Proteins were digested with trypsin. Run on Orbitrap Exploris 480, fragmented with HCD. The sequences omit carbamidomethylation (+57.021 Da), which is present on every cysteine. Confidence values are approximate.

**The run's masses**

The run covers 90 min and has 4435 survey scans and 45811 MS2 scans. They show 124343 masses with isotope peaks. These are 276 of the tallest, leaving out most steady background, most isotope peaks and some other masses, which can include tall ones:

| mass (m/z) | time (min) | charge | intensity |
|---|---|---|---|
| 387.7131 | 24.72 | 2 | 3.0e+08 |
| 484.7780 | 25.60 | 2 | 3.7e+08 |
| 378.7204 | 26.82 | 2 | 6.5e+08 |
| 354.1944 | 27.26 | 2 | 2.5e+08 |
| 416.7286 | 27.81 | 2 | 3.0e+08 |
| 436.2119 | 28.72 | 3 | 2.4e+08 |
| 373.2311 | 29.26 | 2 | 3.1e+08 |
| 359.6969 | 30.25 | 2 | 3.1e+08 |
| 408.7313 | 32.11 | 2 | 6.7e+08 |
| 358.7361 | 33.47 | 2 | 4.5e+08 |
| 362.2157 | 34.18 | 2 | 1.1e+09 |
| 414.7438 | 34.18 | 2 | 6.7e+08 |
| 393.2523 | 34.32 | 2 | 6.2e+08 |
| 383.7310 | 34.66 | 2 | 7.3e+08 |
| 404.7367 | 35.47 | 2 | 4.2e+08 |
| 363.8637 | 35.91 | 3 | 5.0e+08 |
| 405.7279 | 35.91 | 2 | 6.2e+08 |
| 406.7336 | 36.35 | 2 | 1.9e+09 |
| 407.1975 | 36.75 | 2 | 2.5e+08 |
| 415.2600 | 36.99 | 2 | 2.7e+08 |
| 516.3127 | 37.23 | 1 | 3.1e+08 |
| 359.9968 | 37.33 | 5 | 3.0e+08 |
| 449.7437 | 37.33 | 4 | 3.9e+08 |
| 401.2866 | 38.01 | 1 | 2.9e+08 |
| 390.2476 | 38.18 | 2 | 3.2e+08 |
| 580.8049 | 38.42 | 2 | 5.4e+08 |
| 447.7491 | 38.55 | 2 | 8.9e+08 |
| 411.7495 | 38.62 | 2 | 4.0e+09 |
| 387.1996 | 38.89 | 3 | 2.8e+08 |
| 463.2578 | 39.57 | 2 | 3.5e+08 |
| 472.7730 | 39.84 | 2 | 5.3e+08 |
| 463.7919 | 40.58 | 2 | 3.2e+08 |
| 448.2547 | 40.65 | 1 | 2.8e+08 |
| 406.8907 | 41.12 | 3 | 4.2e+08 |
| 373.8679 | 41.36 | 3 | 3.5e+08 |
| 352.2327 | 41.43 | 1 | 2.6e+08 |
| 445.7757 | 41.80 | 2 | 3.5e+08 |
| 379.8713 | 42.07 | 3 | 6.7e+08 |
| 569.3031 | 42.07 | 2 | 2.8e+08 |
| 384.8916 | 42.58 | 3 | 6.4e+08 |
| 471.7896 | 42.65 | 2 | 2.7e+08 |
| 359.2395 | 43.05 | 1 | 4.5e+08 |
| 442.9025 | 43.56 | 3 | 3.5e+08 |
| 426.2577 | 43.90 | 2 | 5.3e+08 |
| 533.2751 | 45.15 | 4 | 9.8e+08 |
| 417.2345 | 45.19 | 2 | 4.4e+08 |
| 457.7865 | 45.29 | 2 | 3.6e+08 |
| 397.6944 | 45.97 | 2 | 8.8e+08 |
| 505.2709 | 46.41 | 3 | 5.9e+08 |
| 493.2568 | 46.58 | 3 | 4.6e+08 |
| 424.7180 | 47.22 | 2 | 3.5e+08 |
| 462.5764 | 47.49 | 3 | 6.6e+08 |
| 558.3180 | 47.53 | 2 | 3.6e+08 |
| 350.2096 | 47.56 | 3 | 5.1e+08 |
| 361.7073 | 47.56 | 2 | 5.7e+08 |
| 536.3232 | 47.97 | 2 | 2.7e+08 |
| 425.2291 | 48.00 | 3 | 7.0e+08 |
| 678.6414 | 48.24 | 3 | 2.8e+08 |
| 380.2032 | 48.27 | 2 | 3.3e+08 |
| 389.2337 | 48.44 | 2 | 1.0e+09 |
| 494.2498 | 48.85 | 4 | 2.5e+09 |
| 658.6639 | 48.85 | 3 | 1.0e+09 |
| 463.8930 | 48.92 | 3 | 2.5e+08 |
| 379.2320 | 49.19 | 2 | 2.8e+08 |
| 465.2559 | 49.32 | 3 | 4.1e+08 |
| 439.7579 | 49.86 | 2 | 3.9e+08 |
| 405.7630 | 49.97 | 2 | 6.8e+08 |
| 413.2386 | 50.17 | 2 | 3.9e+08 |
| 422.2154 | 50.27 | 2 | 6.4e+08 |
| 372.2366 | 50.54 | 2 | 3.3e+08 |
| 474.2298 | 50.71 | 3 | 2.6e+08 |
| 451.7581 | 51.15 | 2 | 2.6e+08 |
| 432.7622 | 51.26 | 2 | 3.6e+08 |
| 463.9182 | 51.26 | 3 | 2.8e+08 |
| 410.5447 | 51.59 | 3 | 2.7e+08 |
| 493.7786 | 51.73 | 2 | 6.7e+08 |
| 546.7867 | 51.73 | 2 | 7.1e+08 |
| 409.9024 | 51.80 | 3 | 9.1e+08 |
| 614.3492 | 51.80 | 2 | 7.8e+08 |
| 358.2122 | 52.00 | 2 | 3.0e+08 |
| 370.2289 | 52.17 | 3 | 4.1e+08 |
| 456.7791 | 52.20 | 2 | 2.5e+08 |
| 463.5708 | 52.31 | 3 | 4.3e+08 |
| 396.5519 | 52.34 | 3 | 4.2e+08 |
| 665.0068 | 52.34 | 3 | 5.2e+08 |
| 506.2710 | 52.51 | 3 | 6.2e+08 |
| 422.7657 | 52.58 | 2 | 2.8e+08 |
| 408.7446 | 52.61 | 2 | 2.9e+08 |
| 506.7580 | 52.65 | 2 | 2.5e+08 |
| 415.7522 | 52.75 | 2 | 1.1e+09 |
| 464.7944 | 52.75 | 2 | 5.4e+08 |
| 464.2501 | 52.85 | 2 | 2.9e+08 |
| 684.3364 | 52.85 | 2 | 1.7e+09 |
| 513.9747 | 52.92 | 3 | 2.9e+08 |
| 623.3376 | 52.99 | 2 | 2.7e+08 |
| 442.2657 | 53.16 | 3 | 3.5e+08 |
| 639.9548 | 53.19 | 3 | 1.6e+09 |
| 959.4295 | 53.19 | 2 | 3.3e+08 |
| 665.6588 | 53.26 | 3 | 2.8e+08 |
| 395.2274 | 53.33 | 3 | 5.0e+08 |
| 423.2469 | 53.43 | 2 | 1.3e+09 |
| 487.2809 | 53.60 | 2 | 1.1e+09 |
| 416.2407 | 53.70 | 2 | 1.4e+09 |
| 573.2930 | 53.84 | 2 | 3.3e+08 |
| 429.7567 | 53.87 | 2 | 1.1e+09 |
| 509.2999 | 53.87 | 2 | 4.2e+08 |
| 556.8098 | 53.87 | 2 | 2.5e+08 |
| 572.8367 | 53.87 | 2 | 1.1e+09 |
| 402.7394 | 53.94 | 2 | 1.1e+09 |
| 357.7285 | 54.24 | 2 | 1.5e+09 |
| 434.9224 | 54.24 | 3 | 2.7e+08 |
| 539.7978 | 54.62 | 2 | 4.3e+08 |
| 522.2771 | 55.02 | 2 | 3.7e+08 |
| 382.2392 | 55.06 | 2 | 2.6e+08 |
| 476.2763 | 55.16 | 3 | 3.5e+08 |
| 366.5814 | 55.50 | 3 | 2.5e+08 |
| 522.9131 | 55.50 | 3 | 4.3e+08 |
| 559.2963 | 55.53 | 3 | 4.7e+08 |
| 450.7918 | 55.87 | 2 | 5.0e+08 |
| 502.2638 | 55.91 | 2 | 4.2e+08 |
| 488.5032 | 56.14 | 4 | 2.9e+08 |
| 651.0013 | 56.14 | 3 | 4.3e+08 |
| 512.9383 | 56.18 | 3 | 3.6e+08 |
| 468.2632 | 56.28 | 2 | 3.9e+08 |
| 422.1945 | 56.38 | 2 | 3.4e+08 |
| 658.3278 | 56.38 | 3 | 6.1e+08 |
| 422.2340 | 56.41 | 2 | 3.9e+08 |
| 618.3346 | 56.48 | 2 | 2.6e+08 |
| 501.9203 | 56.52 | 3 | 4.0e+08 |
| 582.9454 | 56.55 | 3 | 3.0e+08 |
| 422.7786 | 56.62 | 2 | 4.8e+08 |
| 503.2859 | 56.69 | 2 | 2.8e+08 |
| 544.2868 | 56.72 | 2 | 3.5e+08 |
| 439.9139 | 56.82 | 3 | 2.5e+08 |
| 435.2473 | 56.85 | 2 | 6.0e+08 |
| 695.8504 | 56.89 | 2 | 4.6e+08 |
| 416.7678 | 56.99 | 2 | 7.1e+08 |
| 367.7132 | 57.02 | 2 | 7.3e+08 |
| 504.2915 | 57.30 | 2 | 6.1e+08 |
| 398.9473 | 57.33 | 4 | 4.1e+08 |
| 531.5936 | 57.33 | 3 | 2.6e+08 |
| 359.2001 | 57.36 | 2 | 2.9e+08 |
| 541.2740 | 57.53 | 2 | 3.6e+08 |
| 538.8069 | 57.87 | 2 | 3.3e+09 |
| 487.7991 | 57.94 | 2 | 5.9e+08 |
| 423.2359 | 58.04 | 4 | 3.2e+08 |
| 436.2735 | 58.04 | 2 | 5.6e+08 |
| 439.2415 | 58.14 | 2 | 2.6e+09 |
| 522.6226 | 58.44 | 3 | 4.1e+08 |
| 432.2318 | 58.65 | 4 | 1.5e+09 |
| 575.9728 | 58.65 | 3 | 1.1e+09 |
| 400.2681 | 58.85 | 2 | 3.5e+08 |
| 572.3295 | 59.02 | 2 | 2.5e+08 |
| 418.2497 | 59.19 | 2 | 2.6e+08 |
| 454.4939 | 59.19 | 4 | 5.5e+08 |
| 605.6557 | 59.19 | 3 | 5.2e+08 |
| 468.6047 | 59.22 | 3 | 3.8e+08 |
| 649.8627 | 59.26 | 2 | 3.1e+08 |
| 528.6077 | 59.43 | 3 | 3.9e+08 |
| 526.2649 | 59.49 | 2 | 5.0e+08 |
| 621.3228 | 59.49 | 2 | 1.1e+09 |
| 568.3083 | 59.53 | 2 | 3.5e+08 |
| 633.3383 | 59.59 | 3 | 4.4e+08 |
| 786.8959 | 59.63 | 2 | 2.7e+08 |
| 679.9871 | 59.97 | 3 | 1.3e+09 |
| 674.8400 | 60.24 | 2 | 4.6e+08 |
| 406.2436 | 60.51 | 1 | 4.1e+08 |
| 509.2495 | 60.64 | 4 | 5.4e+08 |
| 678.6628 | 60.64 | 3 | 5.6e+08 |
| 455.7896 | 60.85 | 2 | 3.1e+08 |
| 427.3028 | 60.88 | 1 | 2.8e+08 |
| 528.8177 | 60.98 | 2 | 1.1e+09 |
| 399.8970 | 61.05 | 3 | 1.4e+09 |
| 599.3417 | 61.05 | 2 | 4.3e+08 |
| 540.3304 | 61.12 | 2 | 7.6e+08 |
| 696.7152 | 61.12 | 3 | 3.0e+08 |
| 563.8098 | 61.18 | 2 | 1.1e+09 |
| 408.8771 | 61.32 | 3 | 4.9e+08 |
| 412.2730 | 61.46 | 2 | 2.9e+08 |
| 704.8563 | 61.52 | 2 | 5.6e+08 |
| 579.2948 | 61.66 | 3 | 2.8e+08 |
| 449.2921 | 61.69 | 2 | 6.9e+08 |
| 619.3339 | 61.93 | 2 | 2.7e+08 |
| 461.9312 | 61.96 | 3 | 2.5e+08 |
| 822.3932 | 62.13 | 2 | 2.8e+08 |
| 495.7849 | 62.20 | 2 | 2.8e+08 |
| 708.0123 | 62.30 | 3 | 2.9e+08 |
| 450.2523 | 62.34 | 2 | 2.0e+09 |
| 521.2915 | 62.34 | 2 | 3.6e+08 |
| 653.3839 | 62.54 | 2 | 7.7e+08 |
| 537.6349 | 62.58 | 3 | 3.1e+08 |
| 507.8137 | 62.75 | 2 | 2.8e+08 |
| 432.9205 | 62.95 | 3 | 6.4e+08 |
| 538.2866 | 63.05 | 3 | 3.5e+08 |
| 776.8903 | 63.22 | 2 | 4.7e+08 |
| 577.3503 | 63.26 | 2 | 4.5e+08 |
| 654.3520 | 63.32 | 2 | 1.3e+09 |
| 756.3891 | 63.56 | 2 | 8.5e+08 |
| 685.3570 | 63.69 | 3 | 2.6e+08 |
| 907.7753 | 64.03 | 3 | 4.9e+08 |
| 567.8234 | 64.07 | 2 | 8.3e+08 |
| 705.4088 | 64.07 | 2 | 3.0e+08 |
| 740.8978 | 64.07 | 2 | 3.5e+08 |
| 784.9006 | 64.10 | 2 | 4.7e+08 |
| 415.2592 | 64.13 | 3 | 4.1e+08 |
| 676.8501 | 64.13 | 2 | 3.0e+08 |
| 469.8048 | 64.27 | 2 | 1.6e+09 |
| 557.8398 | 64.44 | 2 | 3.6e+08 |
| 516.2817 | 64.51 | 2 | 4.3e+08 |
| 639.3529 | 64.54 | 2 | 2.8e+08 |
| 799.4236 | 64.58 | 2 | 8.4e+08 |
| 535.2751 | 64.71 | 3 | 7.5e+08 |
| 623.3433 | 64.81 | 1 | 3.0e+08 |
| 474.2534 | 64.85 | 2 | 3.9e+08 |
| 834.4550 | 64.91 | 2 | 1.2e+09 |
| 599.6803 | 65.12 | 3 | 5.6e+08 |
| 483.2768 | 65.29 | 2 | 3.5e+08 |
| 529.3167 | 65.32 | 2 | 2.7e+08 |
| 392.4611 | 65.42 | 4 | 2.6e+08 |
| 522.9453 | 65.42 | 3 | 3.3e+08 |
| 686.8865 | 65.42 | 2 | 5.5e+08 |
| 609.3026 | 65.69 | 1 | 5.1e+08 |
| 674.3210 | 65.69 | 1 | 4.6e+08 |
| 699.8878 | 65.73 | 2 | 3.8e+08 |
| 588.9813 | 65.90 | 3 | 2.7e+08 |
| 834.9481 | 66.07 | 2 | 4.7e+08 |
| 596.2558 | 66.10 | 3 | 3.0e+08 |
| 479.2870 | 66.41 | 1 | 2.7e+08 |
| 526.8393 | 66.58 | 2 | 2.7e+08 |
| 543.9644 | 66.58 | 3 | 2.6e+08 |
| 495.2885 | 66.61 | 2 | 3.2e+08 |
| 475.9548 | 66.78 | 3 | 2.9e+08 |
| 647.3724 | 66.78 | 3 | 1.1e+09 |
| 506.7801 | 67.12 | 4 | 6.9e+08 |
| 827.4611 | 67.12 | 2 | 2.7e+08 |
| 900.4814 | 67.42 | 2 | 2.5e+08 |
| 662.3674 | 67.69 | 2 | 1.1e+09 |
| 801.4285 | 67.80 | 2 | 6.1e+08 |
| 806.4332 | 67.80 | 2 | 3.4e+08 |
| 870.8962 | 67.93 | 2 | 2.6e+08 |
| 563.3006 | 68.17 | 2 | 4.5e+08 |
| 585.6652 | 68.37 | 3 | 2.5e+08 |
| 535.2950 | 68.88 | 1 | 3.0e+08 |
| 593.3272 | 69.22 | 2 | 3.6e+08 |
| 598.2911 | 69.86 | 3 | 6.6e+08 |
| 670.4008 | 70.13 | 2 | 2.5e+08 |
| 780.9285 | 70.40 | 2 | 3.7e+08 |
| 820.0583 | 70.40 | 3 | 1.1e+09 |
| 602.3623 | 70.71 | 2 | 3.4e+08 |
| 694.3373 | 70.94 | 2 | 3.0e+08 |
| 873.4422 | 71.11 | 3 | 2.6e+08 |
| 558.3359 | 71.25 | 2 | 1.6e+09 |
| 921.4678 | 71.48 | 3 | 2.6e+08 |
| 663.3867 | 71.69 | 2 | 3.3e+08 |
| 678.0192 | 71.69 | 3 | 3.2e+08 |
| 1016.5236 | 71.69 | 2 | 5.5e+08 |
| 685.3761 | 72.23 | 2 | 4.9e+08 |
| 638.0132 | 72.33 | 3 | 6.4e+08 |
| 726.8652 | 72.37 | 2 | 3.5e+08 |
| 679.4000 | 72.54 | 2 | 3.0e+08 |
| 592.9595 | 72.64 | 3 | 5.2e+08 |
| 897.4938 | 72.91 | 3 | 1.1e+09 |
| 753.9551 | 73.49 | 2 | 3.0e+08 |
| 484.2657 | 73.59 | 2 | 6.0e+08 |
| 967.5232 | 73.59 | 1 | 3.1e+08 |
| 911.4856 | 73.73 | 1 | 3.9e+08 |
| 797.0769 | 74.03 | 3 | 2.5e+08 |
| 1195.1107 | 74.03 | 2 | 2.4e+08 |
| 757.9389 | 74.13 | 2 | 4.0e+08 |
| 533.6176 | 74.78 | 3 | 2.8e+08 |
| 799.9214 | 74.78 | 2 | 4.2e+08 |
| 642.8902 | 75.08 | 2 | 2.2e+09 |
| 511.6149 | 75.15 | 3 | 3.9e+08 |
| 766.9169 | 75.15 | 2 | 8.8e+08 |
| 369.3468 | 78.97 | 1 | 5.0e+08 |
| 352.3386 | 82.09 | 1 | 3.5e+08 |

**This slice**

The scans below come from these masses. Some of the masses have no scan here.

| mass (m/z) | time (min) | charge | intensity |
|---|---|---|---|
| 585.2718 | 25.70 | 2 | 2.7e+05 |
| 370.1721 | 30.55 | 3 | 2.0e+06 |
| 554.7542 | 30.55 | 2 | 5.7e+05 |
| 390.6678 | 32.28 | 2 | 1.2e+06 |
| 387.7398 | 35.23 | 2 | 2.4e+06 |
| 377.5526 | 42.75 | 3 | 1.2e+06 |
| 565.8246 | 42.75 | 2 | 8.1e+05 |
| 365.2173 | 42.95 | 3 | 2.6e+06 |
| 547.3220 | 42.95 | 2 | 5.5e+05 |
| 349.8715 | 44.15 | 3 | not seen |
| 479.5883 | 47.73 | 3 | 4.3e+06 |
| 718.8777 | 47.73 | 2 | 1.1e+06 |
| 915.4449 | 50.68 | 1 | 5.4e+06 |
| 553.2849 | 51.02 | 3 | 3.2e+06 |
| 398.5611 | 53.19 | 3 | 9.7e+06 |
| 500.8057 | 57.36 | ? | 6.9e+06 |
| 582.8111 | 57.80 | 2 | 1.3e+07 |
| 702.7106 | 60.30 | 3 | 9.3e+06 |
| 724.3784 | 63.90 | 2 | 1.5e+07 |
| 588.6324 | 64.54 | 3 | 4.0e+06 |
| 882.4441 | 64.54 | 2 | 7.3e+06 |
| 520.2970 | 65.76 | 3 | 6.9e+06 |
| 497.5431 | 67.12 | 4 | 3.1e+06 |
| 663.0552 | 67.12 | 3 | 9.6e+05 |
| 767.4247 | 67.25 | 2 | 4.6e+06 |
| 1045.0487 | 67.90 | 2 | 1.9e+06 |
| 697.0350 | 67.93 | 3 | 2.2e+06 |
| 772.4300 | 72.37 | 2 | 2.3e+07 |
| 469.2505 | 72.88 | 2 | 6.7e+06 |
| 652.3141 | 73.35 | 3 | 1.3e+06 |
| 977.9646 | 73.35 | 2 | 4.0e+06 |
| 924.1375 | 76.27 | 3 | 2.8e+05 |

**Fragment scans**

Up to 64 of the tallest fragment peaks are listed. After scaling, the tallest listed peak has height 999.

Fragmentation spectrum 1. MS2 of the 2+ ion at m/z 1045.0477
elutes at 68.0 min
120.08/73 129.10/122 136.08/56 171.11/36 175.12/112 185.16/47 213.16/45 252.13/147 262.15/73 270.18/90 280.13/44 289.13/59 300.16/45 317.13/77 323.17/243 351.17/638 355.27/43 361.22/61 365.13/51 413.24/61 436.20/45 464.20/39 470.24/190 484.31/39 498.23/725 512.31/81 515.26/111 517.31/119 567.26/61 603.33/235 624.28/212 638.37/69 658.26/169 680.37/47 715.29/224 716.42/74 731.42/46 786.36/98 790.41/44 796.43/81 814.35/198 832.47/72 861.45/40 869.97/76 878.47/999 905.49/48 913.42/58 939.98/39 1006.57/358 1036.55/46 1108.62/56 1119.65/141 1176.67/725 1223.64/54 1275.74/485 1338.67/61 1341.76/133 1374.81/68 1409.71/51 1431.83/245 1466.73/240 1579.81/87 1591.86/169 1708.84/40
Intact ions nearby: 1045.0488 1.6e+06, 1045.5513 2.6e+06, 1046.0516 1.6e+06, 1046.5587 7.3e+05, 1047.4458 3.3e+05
Top hit: (pyro)-QPAAFCGVVGLKPTYGVVSR
Estimated confidence: 99%
Peak identities: immonium F 120.08, immonium Y 136.08, int GL 171.11, y1 175.12, a3 252.13, y2 262.15, int VGL 270.18, b3 280.13, int CGV 317.13, a4 323.17, b4 351.17, y3 361.22, int FCG 365.13, int FCGV 464.20, a5 470.24, b5 498.23, y5 517.31, y12^2 638.37, b6 658.26, y6 680.37, b7 715.29, y14^2 716.42, a8 786.36, y15^2 796.43, b8 814.35, y8-NH3 861.45, y16^2 869.97, y8 878.47, y17^2 905.49, b9 913.42, y9 1006.57, y10 1119.65, y11 1176.67, y12 1275.74, y13 1374.81, y14 1431.83, y15 1591.86

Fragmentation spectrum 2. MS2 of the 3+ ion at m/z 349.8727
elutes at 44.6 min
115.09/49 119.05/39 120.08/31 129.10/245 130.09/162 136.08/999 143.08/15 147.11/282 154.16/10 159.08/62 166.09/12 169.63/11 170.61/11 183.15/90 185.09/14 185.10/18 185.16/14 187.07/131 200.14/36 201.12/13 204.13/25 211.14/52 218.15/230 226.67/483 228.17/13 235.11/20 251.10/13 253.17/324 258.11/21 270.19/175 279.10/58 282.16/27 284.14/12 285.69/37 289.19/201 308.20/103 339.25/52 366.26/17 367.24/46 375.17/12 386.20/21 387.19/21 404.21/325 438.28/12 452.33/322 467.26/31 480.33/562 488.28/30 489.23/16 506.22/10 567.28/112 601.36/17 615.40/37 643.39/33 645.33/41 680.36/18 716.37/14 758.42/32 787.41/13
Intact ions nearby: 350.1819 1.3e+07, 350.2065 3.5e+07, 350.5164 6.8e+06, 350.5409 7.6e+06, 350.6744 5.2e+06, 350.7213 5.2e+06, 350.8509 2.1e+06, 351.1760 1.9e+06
Top hit: LRPLYDAAK at M+1
Estimated confidence: 99%
Peak identities: int AA-CO 115.09, y1-H2O 129.10, y1-NH3 130.09, immonium Y 136.08, int AA 143.08, y1 147.11, int DA-CO 159.08, int PL-CO 183.15, int DA 187.07, y2-H2O 200.14, y2-NH3 201.12, int PL 211.14, y2 218.15, int YD-CO 251.10, b2-NH3 253.17, int DAA 258.11, b2 270.19, int YD 279.10, y5^2 284.14, y3 289.19, a3 339.25, b3 367.24, y4-H2O 386.20, y4-NH3 387.19, y4 404.21, a4 452.33, y8^2 467.26, b4 480.33, int PLYD 489.23, y5 567.28, a5 615.40, b5 643.39, y6 680.36, b6 758.42

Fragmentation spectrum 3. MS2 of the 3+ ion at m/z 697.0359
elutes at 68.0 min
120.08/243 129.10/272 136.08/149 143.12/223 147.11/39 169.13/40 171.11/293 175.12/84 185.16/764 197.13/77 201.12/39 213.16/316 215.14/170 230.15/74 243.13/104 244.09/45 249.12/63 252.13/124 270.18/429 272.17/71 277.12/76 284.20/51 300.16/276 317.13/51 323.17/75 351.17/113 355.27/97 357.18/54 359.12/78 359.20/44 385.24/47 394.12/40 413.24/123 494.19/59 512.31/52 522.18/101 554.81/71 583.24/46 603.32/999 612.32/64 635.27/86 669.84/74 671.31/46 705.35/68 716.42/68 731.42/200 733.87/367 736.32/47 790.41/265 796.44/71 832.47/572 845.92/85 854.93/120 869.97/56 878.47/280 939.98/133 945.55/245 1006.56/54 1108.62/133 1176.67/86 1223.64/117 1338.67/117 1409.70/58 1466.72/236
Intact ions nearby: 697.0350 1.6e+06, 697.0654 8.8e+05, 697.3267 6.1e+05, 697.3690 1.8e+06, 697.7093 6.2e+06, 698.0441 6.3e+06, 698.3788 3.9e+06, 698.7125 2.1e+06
Same neutral mass as scan 1, in a different charge state and at about the same time. Shared peaks include that scan's b4, y1, y8, y9, y11, y14^2, y15^2 and y16^2.
Top hit: (pyro)-QPAAFCGVVGLKPTYGVVSR
Estimated confidence: 90%
Peak identities: immonium F 120.08, immonium Y 136.08, y1 175.12, a3 252.13, a4 323.17, b4 351.17, y14^2 716.42, y15^2 796.44, y16^2 869.97, y8 878.47, y9 1006.56, y11 1176.67

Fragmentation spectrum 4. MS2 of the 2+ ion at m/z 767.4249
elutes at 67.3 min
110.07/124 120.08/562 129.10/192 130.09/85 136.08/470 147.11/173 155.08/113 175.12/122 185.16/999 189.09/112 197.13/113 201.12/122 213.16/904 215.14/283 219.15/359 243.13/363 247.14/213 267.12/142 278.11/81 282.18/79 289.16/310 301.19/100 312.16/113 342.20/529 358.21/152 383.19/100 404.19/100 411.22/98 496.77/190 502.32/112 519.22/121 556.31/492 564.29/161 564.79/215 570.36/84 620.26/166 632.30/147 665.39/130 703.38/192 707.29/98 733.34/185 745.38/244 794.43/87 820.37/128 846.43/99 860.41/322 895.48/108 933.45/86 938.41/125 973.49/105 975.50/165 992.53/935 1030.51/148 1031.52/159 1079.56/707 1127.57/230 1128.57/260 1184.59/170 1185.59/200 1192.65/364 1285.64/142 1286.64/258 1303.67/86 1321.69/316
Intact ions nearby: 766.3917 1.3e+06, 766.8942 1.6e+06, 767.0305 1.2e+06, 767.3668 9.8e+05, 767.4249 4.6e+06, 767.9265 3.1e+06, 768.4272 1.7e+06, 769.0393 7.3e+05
Top hit: VLELSPTEYELLK
Estimated confidence: 99%
Peak identities: y1-H2O 129.10, y1-NH3 130.09, immonium Y 136.08, y1 147.11, a2 185.16, int LS 201.12, b2 213.16, int LE-CO 215.14, int LE 243.13, b3 342.20, y8^2 496.77, y4 502.32, int PTEYE 620.26, y5 665.39, int PTEYEL 733.34, y6 794.43, y7 895.48, y8-NH3 975.50, y8 992.53, y9 1079.56, y10 1192.65, y11-H2O 1303.67, y11 1321.69

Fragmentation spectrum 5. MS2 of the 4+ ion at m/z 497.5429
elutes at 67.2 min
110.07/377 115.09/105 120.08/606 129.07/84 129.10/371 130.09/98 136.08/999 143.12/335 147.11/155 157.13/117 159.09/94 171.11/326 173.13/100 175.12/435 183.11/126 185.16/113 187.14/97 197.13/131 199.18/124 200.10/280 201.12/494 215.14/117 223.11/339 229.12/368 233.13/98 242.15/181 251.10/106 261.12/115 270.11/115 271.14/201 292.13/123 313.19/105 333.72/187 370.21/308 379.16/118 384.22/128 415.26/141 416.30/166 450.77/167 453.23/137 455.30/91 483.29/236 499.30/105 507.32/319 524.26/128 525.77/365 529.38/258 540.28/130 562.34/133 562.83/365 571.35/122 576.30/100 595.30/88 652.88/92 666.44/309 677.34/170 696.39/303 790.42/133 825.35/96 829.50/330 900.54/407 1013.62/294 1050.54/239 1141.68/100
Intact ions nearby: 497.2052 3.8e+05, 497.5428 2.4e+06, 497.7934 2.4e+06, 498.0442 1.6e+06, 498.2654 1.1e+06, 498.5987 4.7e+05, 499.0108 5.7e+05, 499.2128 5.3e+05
Top hit: VAAQILSYQLAYHLLKR
Estimated confidence: 99%
Peak identities: immonium H 110.07, immonium Y 136.08, a2 143.12, b2 171.11, int LS-CO 173.13, y1 175.12, int LS-H2O 183.11, int AQ 200.10, int LS 201.12, int SY-CO 223.11, b3 242.15, int SY 251.10, int AAQ 271.14, int YQ 292.13, int AQI 313.19, y5^2 333.72, b4 370.21, int SYQ 379.16, int AAQI 384.22, y6^2 415.26, y3 416.30, y7^2 450.77, a5 455.30, b5 483.29, y8^2 507.32, y4 529.38, y9-NH3^2 562.83, y9^2 571.35, y10^2 652.88, y5 666.44, y11^2 696.39, y6 829.50, y7 900.54, y8 1013.62, y9 1141.68

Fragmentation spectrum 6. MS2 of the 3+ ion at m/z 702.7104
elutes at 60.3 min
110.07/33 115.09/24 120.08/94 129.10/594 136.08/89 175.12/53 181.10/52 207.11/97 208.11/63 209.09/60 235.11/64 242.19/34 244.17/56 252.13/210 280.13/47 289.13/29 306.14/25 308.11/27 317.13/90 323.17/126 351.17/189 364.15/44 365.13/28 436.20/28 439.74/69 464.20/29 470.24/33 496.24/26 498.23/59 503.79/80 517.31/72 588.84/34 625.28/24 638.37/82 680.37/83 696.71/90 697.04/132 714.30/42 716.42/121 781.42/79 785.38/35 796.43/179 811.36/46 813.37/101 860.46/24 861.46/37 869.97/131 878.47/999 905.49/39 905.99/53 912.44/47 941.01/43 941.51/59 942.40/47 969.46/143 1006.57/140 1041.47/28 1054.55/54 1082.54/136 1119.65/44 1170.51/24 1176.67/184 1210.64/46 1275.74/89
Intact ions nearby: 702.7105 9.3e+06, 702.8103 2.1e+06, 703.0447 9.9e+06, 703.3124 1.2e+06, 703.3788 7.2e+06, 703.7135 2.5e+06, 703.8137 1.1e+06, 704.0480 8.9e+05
Against scan 3, the neutral mass is about 17.02 Da heavier. The peaks in common include that scan's y1, y8, y9, y11, y14^2, y15^2 and y16^2.
Top hit: QPAAFCGVVGLKPTYGVVSR
Estimated confidence: 99%
Peak identities: immonium F 120.08, immonium Y 136.08, y1 175.12, b2-H2O 208.11, b2-NH3 209.09, int LK 242.19, b3-NH3 280.13, int FC 308.11, int CGV 317.13, b4-NH3 351.17, int FCG 365.13, y8^2 439.74, int FCGV 464.20, b5-NH3 498.23, y9^2 503.79, y5 517.31, y11^2 588.84, y12^2 638.37, y6 680.37, parent-H2O^3 696.71, parent-NH3^3 697.04, b7-H2O 714.30, y14^2 716.42, y7 781.42, y15^2 796.43, b8-H2O 813.37, y8-H2O 860.46, y16^2 869.97, y8 878.47, y17^2 905.49, y17^2 iso1 905.99, b9-H2O 912.44, y18^2 941.01, y18^2 iso1 941.51, b10-H2O 969.46, y9 1006.57, b11-H2O 1082.54, y10 1119.65, y11 1176.67, b12-H2O 1210.64, y12 1275.74

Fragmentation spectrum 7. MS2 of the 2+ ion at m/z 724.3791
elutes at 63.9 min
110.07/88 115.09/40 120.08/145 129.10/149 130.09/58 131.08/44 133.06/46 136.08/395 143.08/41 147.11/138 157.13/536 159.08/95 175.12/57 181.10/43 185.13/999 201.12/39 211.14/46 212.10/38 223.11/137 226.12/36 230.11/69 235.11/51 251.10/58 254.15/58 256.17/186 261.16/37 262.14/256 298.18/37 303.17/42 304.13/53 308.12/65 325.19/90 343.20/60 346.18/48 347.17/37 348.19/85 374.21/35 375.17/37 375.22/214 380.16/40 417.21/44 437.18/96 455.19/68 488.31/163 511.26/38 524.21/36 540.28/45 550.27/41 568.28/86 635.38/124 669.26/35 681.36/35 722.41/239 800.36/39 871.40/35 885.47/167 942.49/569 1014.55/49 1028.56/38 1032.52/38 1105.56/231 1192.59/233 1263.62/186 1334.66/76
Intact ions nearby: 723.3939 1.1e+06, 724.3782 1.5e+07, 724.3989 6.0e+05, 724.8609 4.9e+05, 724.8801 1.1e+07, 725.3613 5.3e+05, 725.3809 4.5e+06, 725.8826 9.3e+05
Top hit: LAASYGYSFIIDK
Estimated confidence: 99%
Peak identities: int AA-CO 115.09, immonium F 120.08, y1-H2O 129.10, y1-NH3 130.09, int AS-CO 131.08, immonium Y 136.08, int AA 143.08, y1 147.11, a2 157.13, int AS 159.08, b2 185.13, int AAS-H2O 212.10, int SY-CO 223.11, int AAS 230.11, int SF 235.11, int SY 251.10, b3 256.17, int FI 261.16, y2 262.14, int SYG 308.12, b4-H2O 325.19, b4 343.20, int SFI 348.19, y3 375.22, int GYSF 455.19, y4 488.31, int YSFI 511.26, y5 635.38, y6 722.41, y7 885.47, y8 942.49, y9 1105.56, y10 1192.59, y11 1263.62, y12 1334.66

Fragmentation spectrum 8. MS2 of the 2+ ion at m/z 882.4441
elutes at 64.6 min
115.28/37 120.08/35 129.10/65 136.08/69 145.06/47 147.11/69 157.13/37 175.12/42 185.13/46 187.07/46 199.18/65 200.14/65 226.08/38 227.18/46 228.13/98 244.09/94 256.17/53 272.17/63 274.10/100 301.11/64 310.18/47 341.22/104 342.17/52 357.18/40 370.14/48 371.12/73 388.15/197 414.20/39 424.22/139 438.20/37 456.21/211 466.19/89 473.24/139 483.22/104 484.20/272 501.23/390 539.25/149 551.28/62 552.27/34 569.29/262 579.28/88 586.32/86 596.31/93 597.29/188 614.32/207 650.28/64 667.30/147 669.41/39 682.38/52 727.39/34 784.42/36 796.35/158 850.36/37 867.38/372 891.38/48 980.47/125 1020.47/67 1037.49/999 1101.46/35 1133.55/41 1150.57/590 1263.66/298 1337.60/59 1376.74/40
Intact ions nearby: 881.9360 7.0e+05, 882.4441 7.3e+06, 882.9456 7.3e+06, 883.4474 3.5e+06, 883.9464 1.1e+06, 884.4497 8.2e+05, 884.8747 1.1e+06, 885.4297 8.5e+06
Top hit: SGENLLIGIAEQDNYK
Estimated confidence: 99%
Peak identities: y1-H2O 129.10, immonium Y 136.08, b2 145.06, y1 147.11, int IA-CO 157.13, int IA 185.13, int GE 187.07, int LL-CO 199.18, int NL-CO 200.14, int EN-H2O 226.08, int LL 227.18, int NL 228.13, int EN 244.09, b3 274.10, int GEN 301.11, y2 310.18, int NLL 341.22, int ENL 357.18, b4-H2O 370.14, b4-NH3 371.12, b4 388.15, int GENL 414.20, y3 424.22, a5 473.24, b5-H2O 483.22, b5-NH3 484.20, b5 501.23, y4 539.25, a6 586.32, b6-H2O 596.31, b6-NH3 597.29, b6 614.32, y5-NH3 650.28, y5 667.30, b7 727.39, b8 784.42, y6 796.35, y7-NH3 850.36, y7 867.38, y8 980.47, y9-NH3 1020.47, y9 1037.49, y10-NH3 1133.55, y10 1150.57, y11 1263.66, y12 1376.74

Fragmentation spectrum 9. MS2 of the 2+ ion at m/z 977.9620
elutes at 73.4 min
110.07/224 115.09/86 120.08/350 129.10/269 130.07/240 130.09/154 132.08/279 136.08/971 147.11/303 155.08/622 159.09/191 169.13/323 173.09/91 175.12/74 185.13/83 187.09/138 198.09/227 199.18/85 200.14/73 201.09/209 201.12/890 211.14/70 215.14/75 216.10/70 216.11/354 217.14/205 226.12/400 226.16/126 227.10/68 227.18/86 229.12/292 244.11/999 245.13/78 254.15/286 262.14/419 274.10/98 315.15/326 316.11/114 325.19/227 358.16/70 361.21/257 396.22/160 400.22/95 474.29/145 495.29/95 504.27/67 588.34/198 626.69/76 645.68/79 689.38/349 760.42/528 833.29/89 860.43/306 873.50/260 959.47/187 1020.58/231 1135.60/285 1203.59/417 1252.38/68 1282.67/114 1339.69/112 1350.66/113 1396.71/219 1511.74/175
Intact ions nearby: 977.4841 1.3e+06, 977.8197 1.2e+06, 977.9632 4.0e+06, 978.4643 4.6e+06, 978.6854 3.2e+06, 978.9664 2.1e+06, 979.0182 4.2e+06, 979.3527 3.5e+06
Top hit: GWAEDGGFDFLATNIVDK
Estimated confidence: 99%
Peak identities: immonium F 120.08, y1-H2O 129.10, y1-NH3 130.09, y1 147.11, int AT-H2O 155.08, immonium W 159.09, int AT 173.09, int LA 185.13, int TN-H2O 198.09, int AE 201.09, int TN 216.10, a2 216.11, b2 244.11, y2 262.14, b3 315.15, int AED 316.11, y3 361.21, int LATN 400.22, y4 474.29, y5 588.34, y6 689.38, y7 760.42, y8 873.50, y9 1020.58, y10 1135.60, y11 1282.67, y12 1339.69, y13 1396.71, y14 1511.74

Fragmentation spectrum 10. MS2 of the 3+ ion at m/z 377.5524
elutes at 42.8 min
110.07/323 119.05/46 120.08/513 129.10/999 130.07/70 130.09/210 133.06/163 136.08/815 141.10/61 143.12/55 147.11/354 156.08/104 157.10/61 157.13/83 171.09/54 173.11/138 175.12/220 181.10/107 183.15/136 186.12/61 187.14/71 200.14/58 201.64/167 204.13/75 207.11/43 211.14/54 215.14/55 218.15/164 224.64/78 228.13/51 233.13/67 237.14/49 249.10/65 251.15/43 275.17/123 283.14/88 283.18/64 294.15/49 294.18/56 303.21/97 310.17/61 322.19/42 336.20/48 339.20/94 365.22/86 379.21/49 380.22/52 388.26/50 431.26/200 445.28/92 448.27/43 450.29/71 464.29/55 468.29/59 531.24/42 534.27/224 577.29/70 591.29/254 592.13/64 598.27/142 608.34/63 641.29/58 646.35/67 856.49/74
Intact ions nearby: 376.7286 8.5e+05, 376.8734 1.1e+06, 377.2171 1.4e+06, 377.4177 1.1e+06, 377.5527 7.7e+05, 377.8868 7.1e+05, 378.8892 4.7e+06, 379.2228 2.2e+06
Top hit: KEGDTVLIAGK
Estimated confidence: 90%
Peak identities: y1-H2O 129.10, y1-NH3 130.09, y1 147.11, y2-H2O 186.12, y2 204.13, y3 275.17, y4 388.26, b5 531.24

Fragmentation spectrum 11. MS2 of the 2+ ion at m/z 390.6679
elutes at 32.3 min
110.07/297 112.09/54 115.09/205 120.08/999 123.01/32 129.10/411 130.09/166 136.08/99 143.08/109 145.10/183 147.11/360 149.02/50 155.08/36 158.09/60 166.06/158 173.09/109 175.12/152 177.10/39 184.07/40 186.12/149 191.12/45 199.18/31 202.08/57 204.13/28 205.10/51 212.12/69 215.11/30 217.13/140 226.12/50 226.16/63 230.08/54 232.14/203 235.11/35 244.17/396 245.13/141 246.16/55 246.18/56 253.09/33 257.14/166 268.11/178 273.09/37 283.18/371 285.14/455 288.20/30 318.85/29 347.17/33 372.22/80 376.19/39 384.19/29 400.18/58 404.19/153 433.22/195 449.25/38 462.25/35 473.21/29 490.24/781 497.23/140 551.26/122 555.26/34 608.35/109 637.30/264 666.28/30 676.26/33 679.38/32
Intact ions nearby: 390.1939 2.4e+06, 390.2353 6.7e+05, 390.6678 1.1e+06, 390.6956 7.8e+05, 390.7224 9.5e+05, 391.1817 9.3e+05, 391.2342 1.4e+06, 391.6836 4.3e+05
Top hit: NDFGDGR
Estimated confidence: 99%
Peak identities: immonium R-NH3 112.09, immonium F 120.08, y1-NH3 158.09, y1 175.12, a2 202.08, y2-NH3 215.11, b2 230.08, y2 232.14, y3 347.17, y4 404.19, y5 551.26, y6 666.28
Probable co-eluting peptide: AAFGGSGGR/2 at m/z 390.19, with b2 143.08, y4 376.19, y5 433.22, y6 490.24, y7 637.30

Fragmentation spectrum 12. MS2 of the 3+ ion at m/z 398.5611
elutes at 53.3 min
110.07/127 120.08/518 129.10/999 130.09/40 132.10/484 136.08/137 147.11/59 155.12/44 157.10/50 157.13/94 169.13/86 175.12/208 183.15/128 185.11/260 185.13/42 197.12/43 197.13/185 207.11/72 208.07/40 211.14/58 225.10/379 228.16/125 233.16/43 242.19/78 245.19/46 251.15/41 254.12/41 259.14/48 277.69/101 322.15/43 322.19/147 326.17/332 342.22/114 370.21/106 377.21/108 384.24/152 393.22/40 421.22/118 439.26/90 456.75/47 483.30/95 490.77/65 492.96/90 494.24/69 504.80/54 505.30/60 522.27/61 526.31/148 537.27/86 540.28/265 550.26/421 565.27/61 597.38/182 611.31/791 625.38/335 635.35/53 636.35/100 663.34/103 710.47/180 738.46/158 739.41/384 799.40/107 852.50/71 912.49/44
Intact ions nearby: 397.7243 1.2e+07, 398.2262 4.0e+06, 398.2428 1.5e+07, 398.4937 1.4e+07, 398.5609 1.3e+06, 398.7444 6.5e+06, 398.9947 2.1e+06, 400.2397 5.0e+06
Top hit: LAPLYGEFKR
Estimated confidence: 90%
Peak identities: immonium F 120.08, immonium Y 136.08, a2 157.13, y1 175.12, b2 185.13, y7^2 456.75, y5 636.35, y6 799.40, y7 912.49
Probable co-eluting peptide: INRVVGVIKAYTTR/4 at m/z 398.24, with y3 377.21, b3 384.24, b4 483.30, y4 540.28, y5 611.31, b7 738.46, y6 739.41, y7 852.50

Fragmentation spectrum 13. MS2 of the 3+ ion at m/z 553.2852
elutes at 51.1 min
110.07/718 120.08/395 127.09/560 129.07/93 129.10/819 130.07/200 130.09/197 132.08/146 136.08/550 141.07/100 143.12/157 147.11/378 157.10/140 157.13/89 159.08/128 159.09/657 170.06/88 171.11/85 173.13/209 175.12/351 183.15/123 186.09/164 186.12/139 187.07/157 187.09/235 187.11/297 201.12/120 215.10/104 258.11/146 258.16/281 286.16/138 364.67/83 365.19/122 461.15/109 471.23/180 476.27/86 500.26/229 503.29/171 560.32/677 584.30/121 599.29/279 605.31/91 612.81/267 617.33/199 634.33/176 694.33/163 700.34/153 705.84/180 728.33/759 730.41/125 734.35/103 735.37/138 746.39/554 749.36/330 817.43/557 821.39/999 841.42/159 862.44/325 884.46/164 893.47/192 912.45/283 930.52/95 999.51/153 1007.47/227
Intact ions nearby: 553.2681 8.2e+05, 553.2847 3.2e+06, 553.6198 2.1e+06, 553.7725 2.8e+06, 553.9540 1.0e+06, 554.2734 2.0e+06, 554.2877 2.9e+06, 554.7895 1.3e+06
Top hit: RGEQQEIAWGSQIR
Estimated confidence: 99%
Peak identities: immonium W 159.09, y1 175.12, b6^2 364.67, y6-NH3^2 365.19, b4 471.23, y4 503.29, y5 560.32, b5 599.29, a6 700.34, b6 728.33, y6 746.39, y7 817.43, b7 841.42, a8 884.46, b8 912.45, y8 930.52

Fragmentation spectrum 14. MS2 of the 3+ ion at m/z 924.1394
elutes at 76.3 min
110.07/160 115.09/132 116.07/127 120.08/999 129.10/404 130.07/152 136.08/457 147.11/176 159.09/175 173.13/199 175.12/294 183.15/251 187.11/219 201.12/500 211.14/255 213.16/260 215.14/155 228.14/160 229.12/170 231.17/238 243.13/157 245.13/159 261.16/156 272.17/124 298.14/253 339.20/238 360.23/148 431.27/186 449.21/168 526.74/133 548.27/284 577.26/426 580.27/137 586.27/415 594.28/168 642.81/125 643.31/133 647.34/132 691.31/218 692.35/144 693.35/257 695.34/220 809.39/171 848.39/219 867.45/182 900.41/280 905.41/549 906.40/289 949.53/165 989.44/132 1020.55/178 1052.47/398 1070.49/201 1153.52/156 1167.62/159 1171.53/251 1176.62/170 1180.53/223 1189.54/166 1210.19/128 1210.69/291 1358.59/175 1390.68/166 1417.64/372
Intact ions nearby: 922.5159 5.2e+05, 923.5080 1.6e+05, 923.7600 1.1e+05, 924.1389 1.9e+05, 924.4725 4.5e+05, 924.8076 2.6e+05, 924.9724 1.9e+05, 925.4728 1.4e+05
Top hit: KSGAFVVMSIFVNPLQFGPNEDFAR
Estimated confidence: 90%
Peak identities: immonium F 120.08, y1 175.12, int PLQ 339.20, int IFV 360.23, y9^2 526.74, y7 848.39, y8 905.41, b10 1020.55, y9 1052.47, b11 1167.62, y10 1180.53, y12 1390.68

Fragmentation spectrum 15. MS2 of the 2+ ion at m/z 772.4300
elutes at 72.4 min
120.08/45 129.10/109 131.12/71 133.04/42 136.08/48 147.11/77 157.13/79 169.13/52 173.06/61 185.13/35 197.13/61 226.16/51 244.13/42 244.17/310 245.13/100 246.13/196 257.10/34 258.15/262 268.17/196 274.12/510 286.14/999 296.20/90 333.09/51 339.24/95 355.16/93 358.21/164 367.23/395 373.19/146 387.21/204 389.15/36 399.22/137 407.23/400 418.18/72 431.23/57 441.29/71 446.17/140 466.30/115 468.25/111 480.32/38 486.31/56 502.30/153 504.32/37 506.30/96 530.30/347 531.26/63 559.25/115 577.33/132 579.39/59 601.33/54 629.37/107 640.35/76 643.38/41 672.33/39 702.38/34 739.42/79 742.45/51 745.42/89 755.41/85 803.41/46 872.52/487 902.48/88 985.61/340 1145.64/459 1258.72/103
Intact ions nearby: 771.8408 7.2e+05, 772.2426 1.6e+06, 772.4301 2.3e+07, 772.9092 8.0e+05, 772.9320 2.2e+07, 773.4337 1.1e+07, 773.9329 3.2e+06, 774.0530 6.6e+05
Top hit: DGIICIVPVAVYPK
Estimated confidence: 99%
Peak identities: y1-H2O 129.10, immonium C(cam) 133.04, immonium Y 136.08, y1 147.11, int VP-CO 169.13, b2 173.06, int VP 197.13, y2-H2O 226.16, y2 244.17, int IC-CO 246.13, a3 258.15, int PVA 268.17, int IC 274.12, b3 286.14, int VPV 296.20, int VPVA 367.23, int CIV 373.19, int IIC 387.21, b4 399.22, y3 407.23, int AVYP 431.23, y4 506.30, int PVAVY 530.30, a5 531.26, b5 559.25, y5 577.33, b6 672.33, y8 872.52, y9 985.61, y10 1145.64, y11 1258.72

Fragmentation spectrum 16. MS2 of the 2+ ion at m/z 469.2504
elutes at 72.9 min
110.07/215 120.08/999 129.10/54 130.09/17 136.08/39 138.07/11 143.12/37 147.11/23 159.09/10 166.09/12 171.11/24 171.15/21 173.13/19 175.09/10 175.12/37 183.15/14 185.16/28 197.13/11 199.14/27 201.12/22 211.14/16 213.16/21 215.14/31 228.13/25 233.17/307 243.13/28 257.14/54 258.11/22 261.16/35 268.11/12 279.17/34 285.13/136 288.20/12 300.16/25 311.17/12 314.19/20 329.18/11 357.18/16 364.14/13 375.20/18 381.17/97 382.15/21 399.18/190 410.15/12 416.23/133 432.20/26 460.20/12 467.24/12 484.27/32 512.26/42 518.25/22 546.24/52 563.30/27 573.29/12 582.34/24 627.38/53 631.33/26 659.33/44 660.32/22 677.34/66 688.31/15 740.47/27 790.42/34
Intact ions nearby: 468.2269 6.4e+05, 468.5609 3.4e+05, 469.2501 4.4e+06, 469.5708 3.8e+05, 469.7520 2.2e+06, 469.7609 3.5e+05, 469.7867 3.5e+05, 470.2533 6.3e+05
Top hit: FLNFHFL
Estimated confidence: 65%
Alternative assignments: something else (confidence 35%)
Peak identities: immonium H 110.07, immonium F 120.08, int LN 228.13, a2 233.17, int FH-CO 257.14, b2 261.16, y2 279.17, int FH 285.13, b3 375.20, int NFH 399.18, y3 416.23, int FHF 432.20, int LNFH 512.26, int NFHF 546.24, y4 563.30, a5 631.33, b5 659.33, y5-NH3 660.32, y5 677.34, y6 790.42

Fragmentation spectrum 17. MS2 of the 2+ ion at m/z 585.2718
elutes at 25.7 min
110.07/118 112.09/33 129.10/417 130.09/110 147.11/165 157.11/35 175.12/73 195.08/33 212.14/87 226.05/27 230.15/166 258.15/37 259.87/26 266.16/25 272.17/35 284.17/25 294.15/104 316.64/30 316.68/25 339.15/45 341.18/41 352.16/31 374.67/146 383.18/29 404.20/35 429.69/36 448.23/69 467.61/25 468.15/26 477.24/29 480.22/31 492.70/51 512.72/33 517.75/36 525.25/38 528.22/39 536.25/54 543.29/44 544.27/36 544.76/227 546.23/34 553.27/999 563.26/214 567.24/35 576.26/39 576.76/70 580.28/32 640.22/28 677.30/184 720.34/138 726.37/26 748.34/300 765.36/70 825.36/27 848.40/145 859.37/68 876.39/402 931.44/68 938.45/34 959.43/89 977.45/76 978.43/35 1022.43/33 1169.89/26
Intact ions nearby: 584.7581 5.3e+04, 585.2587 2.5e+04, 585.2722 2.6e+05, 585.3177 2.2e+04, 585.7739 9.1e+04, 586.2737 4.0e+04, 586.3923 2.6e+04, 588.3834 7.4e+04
Top hit: RYQDNAQM(ox)K
Estimated confidence: 99%
Peak identities: immonium R-NH3 112.09, y1-H2O 129.10, y1-NH3 130.09, y1 147.11, y2-CH4SO 230.15, y2 294.15, b5^2 339.15, b6^2 374.67, y3-H2O 404.20, b7-H2O^2 429.69, b3 448.23, y5-CH4SO 543.29, b4-NH3 546.23, parent-CH4SO^2 553.27, b4 563.26, parent-H2O^2 576.26, parent-NH3^2 576.76, b5 677.30, a6 720.34, b6 748.34, a7 848.40, b7-NH3 859.37, b7 876.39, b8-CH4SO 959.43

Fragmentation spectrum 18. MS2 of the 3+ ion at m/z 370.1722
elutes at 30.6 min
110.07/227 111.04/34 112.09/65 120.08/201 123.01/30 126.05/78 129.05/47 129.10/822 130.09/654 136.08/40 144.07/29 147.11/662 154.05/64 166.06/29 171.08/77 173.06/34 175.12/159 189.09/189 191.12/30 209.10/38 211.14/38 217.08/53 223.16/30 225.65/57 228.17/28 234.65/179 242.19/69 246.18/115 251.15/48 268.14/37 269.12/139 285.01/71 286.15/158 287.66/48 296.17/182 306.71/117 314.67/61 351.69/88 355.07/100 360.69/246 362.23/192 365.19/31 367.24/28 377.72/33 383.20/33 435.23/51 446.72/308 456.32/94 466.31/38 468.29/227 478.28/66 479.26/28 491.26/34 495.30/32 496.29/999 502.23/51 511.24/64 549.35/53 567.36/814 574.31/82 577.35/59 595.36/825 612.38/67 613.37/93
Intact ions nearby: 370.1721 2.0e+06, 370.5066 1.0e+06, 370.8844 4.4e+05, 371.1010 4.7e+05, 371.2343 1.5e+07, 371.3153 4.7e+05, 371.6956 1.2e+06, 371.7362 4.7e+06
Top hit: SEGDEPYRR
Estimated confidence: 98%
Peak identities: immonium R-NH3 112.09, immonium Y 136.08, y1 175.12, a2 189.09, b2 217.08, y4-NH3^2 287.66, y4^2 296.17, y5-H2O^2 351.69, y5^2 360.69, y7^2 446.72, y8-H2O^2 502.23, y8^2 511.24, y4-NH3 574.31

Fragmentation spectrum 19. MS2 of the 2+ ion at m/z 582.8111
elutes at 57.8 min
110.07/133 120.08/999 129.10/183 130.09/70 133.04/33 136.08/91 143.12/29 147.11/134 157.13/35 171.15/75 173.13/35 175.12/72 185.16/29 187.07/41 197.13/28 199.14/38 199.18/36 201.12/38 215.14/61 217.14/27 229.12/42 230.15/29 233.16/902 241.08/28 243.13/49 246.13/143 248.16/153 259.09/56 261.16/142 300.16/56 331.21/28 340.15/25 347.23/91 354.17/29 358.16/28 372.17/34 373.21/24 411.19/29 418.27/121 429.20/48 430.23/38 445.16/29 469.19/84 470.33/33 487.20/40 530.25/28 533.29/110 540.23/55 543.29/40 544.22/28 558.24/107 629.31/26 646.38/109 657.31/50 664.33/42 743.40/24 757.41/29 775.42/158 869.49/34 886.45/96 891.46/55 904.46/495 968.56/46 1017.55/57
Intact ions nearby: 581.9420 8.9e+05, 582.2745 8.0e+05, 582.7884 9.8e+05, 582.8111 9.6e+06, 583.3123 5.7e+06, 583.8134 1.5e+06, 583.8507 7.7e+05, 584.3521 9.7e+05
Top hit: FIEELDAVTK
Estimated confidence: 99%
Peak identities: immonium F 120.08, y1-H2O 129.10, y1-NH3 130.09, y1 147.11, int VT-CO 173.13, int DA 187.07, int VT 201.12, int IE-CO 215.14, int LD 229.12, y2-H2O 230.15, a2 233.16, int EE-H2O 241.08, int IE 243.13, y2 248.16, int EE 259.09, b2 261.16, int LDA 300.16, int ELD-H2O 340.15, y3 347.23, int IEE-H2O 354.17, int ELD 358.16, int IEE 372.17, y4 418.27, int ELDA 429.20, int EELD 487.20, y5 533.29, y6 646.38, y7-H2O 757.41, y7 775.42, y8-H2O 886.45, y8 904.46, y9 1017.55

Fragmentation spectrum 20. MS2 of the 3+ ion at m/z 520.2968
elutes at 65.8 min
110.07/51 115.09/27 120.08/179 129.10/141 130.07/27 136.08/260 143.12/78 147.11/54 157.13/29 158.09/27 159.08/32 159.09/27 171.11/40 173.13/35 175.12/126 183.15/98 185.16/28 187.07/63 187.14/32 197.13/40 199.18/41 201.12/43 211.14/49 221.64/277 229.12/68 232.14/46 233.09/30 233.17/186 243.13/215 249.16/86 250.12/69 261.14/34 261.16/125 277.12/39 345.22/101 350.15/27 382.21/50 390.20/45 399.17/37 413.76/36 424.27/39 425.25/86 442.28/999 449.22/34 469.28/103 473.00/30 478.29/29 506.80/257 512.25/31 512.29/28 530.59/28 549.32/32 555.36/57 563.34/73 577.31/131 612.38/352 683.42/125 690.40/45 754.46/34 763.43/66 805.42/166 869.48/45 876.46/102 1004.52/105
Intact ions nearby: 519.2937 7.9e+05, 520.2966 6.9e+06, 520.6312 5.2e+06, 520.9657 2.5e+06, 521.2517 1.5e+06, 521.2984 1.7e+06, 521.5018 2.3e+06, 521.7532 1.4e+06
Top hit: KWYVIDAAGLPLGR
Estimated confidence: 99%
Peak identities: immonium Y 136.08, int GL-CO 143.12, b2^2 158.09, int DA-CO 159.08, immonium W 159.09, int GL 171.11, y1 175.12, int LP-CO 183.15, int DA 187.07, int ID-CO 201.12, int LP 211.14, y4^2 221.64, int ID 229.12, y2 232.14, y3 345.22, int WY 350.15, y4-H2O 424.27, y4-NH3 425.25, y4 442.28, int WYV 449.22, a4 549.32, y5 555.36, b4 577.31, y6 612.38, y7 683.42, b5 690.40, y8 754.46, b6 805.42, y9 869.48, b7 876.46, b9 1004.52

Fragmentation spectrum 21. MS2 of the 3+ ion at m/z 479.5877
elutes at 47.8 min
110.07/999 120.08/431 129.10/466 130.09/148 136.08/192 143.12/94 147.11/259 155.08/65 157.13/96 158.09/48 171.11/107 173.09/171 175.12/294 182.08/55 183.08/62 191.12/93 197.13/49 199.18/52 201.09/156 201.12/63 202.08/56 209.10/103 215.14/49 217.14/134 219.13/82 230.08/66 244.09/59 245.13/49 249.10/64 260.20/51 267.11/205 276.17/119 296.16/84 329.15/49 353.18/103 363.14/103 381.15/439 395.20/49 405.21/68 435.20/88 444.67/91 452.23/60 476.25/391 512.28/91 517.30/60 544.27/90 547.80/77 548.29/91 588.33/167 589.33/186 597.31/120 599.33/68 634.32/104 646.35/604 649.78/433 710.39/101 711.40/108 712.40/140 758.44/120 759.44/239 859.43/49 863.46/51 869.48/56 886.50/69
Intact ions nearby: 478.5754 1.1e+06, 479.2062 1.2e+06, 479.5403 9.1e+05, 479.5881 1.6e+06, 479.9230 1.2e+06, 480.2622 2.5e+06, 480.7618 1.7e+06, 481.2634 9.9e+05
Top hit: NDLAHQGLAEQIK
Estimated confidence: 99%
Peak identities: immonium H 110.07, y1-H2O 129.10, y1-NH3 130.09, y1 147.11, a2 202.08, b2 230.08, y2 260.20, int AEQ 329.15, y9^2 512.28, y4 517.30, y10^2 547.80, y5 588.33, y7 758.44, y8-NH3 869.48, y8 886.50

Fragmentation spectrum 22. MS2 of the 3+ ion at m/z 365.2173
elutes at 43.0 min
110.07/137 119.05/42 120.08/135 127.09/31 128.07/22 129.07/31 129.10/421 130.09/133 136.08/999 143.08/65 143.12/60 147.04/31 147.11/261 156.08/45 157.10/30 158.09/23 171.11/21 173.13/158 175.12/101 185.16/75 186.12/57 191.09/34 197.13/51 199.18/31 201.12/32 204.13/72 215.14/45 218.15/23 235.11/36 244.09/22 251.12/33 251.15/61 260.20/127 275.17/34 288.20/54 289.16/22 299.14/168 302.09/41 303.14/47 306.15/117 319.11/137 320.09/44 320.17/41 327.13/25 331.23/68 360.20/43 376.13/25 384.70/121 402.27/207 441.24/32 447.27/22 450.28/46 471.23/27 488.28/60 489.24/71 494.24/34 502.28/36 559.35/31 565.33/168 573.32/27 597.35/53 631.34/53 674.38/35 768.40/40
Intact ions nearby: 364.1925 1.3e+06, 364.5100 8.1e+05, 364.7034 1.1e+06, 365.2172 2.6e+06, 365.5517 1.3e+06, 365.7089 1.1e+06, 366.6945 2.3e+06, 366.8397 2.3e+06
Top hit: VILHDQIAGK
Estimated confidence: 99%
Peak identities: immonium H 110.07, y1-H2O 129.10, y1-NH3 130.09, y1 147.11, a2 185.16, y2-H2O 186.12, y2 204.13, y3 275.17, y7^2 384.70, y8^2 441.24, y6 631.34, y7 768.40

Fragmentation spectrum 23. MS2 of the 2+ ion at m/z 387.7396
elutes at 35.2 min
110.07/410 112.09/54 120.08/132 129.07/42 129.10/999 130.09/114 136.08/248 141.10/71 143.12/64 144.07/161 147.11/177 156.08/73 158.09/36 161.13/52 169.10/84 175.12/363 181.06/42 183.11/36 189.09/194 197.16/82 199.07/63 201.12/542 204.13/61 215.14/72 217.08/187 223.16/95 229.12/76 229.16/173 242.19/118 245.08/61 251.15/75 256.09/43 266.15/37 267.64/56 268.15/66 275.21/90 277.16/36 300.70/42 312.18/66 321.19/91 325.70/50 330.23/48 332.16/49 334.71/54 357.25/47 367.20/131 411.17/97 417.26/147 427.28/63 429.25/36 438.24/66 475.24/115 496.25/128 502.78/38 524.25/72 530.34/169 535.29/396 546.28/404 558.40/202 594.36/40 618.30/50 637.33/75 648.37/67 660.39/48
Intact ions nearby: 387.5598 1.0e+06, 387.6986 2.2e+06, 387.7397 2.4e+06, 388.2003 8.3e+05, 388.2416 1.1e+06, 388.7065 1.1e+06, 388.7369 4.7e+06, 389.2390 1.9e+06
Top hit: DTGILKK
Estimated confidence: 50%
Alternative assignments: something else (confidence 50%)
Peak identities: y1-H2O 129.10, y1-NH3 130.09, y1 147.11, a2 189.09, b2-H2O 199.07, b2 217.08, b3-H2O 256.09, y2 275.21, y6^2 330.23, y5 558.40

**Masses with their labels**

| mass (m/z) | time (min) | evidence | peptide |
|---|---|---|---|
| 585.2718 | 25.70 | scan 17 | RYQDNAQM(ox)K |
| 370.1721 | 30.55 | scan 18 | SEGDEPYRR |
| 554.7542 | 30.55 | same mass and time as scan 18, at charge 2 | SEGDEPYRR |
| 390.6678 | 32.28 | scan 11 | NDFGDGR |
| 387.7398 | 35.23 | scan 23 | DTGILKK (uncertain) |
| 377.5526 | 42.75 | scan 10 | KEGDTVLIAGK |
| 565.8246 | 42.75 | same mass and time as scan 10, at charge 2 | KEGDTVLIAGK |
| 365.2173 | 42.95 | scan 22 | VILHDQIAGK |
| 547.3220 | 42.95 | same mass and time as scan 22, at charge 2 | VILHDQIAGK |
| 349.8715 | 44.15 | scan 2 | LRPLYDAAK at M+1 |
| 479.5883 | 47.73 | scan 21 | NDLAHQGLAEQIK |
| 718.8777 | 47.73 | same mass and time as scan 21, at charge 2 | NDLAHQGLAEQIK |
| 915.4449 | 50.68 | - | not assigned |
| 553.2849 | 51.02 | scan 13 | RGEQQEIAWGSQIR |
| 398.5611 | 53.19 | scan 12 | LAPLYGEFKR |
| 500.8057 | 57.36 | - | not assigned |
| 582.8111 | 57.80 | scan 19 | FIEELDAVTK |
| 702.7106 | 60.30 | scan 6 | QPAAFCGVVGLKPTYGVVSR |
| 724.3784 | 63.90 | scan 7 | LAASYGYSFIIDK |
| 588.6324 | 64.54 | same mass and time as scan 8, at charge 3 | SGENLLIGIAEQDNYK |
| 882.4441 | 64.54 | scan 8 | SGENLLIGIAEQDNYK |
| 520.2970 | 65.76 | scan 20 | KWYVIDAAGLPLGR |
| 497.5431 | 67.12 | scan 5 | VAAQILSYQLAYHLLKR |
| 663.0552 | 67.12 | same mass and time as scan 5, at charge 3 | VAAQILSYQLAYHLLKR |
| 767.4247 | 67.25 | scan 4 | VLELSPTEYELLK |
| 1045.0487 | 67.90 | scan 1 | (pyro)-QPAAFCGVVGLKPTYGVVSR |
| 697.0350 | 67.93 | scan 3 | (pyro)-QPAAFCGVVGLKPTYGVVSR |
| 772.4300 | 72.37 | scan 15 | DGIICIVPVAVYPK |
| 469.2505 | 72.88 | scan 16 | FLNFHFL (uncertain) |
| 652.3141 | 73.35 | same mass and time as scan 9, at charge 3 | GWAEDGGFDFLATNIVDK |
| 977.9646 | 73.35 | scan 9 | GWAEDGGFDFLATNIVDK |
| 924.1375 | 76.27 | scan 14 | KSGAFVVMSIFVNPLQFGPNEDFAR |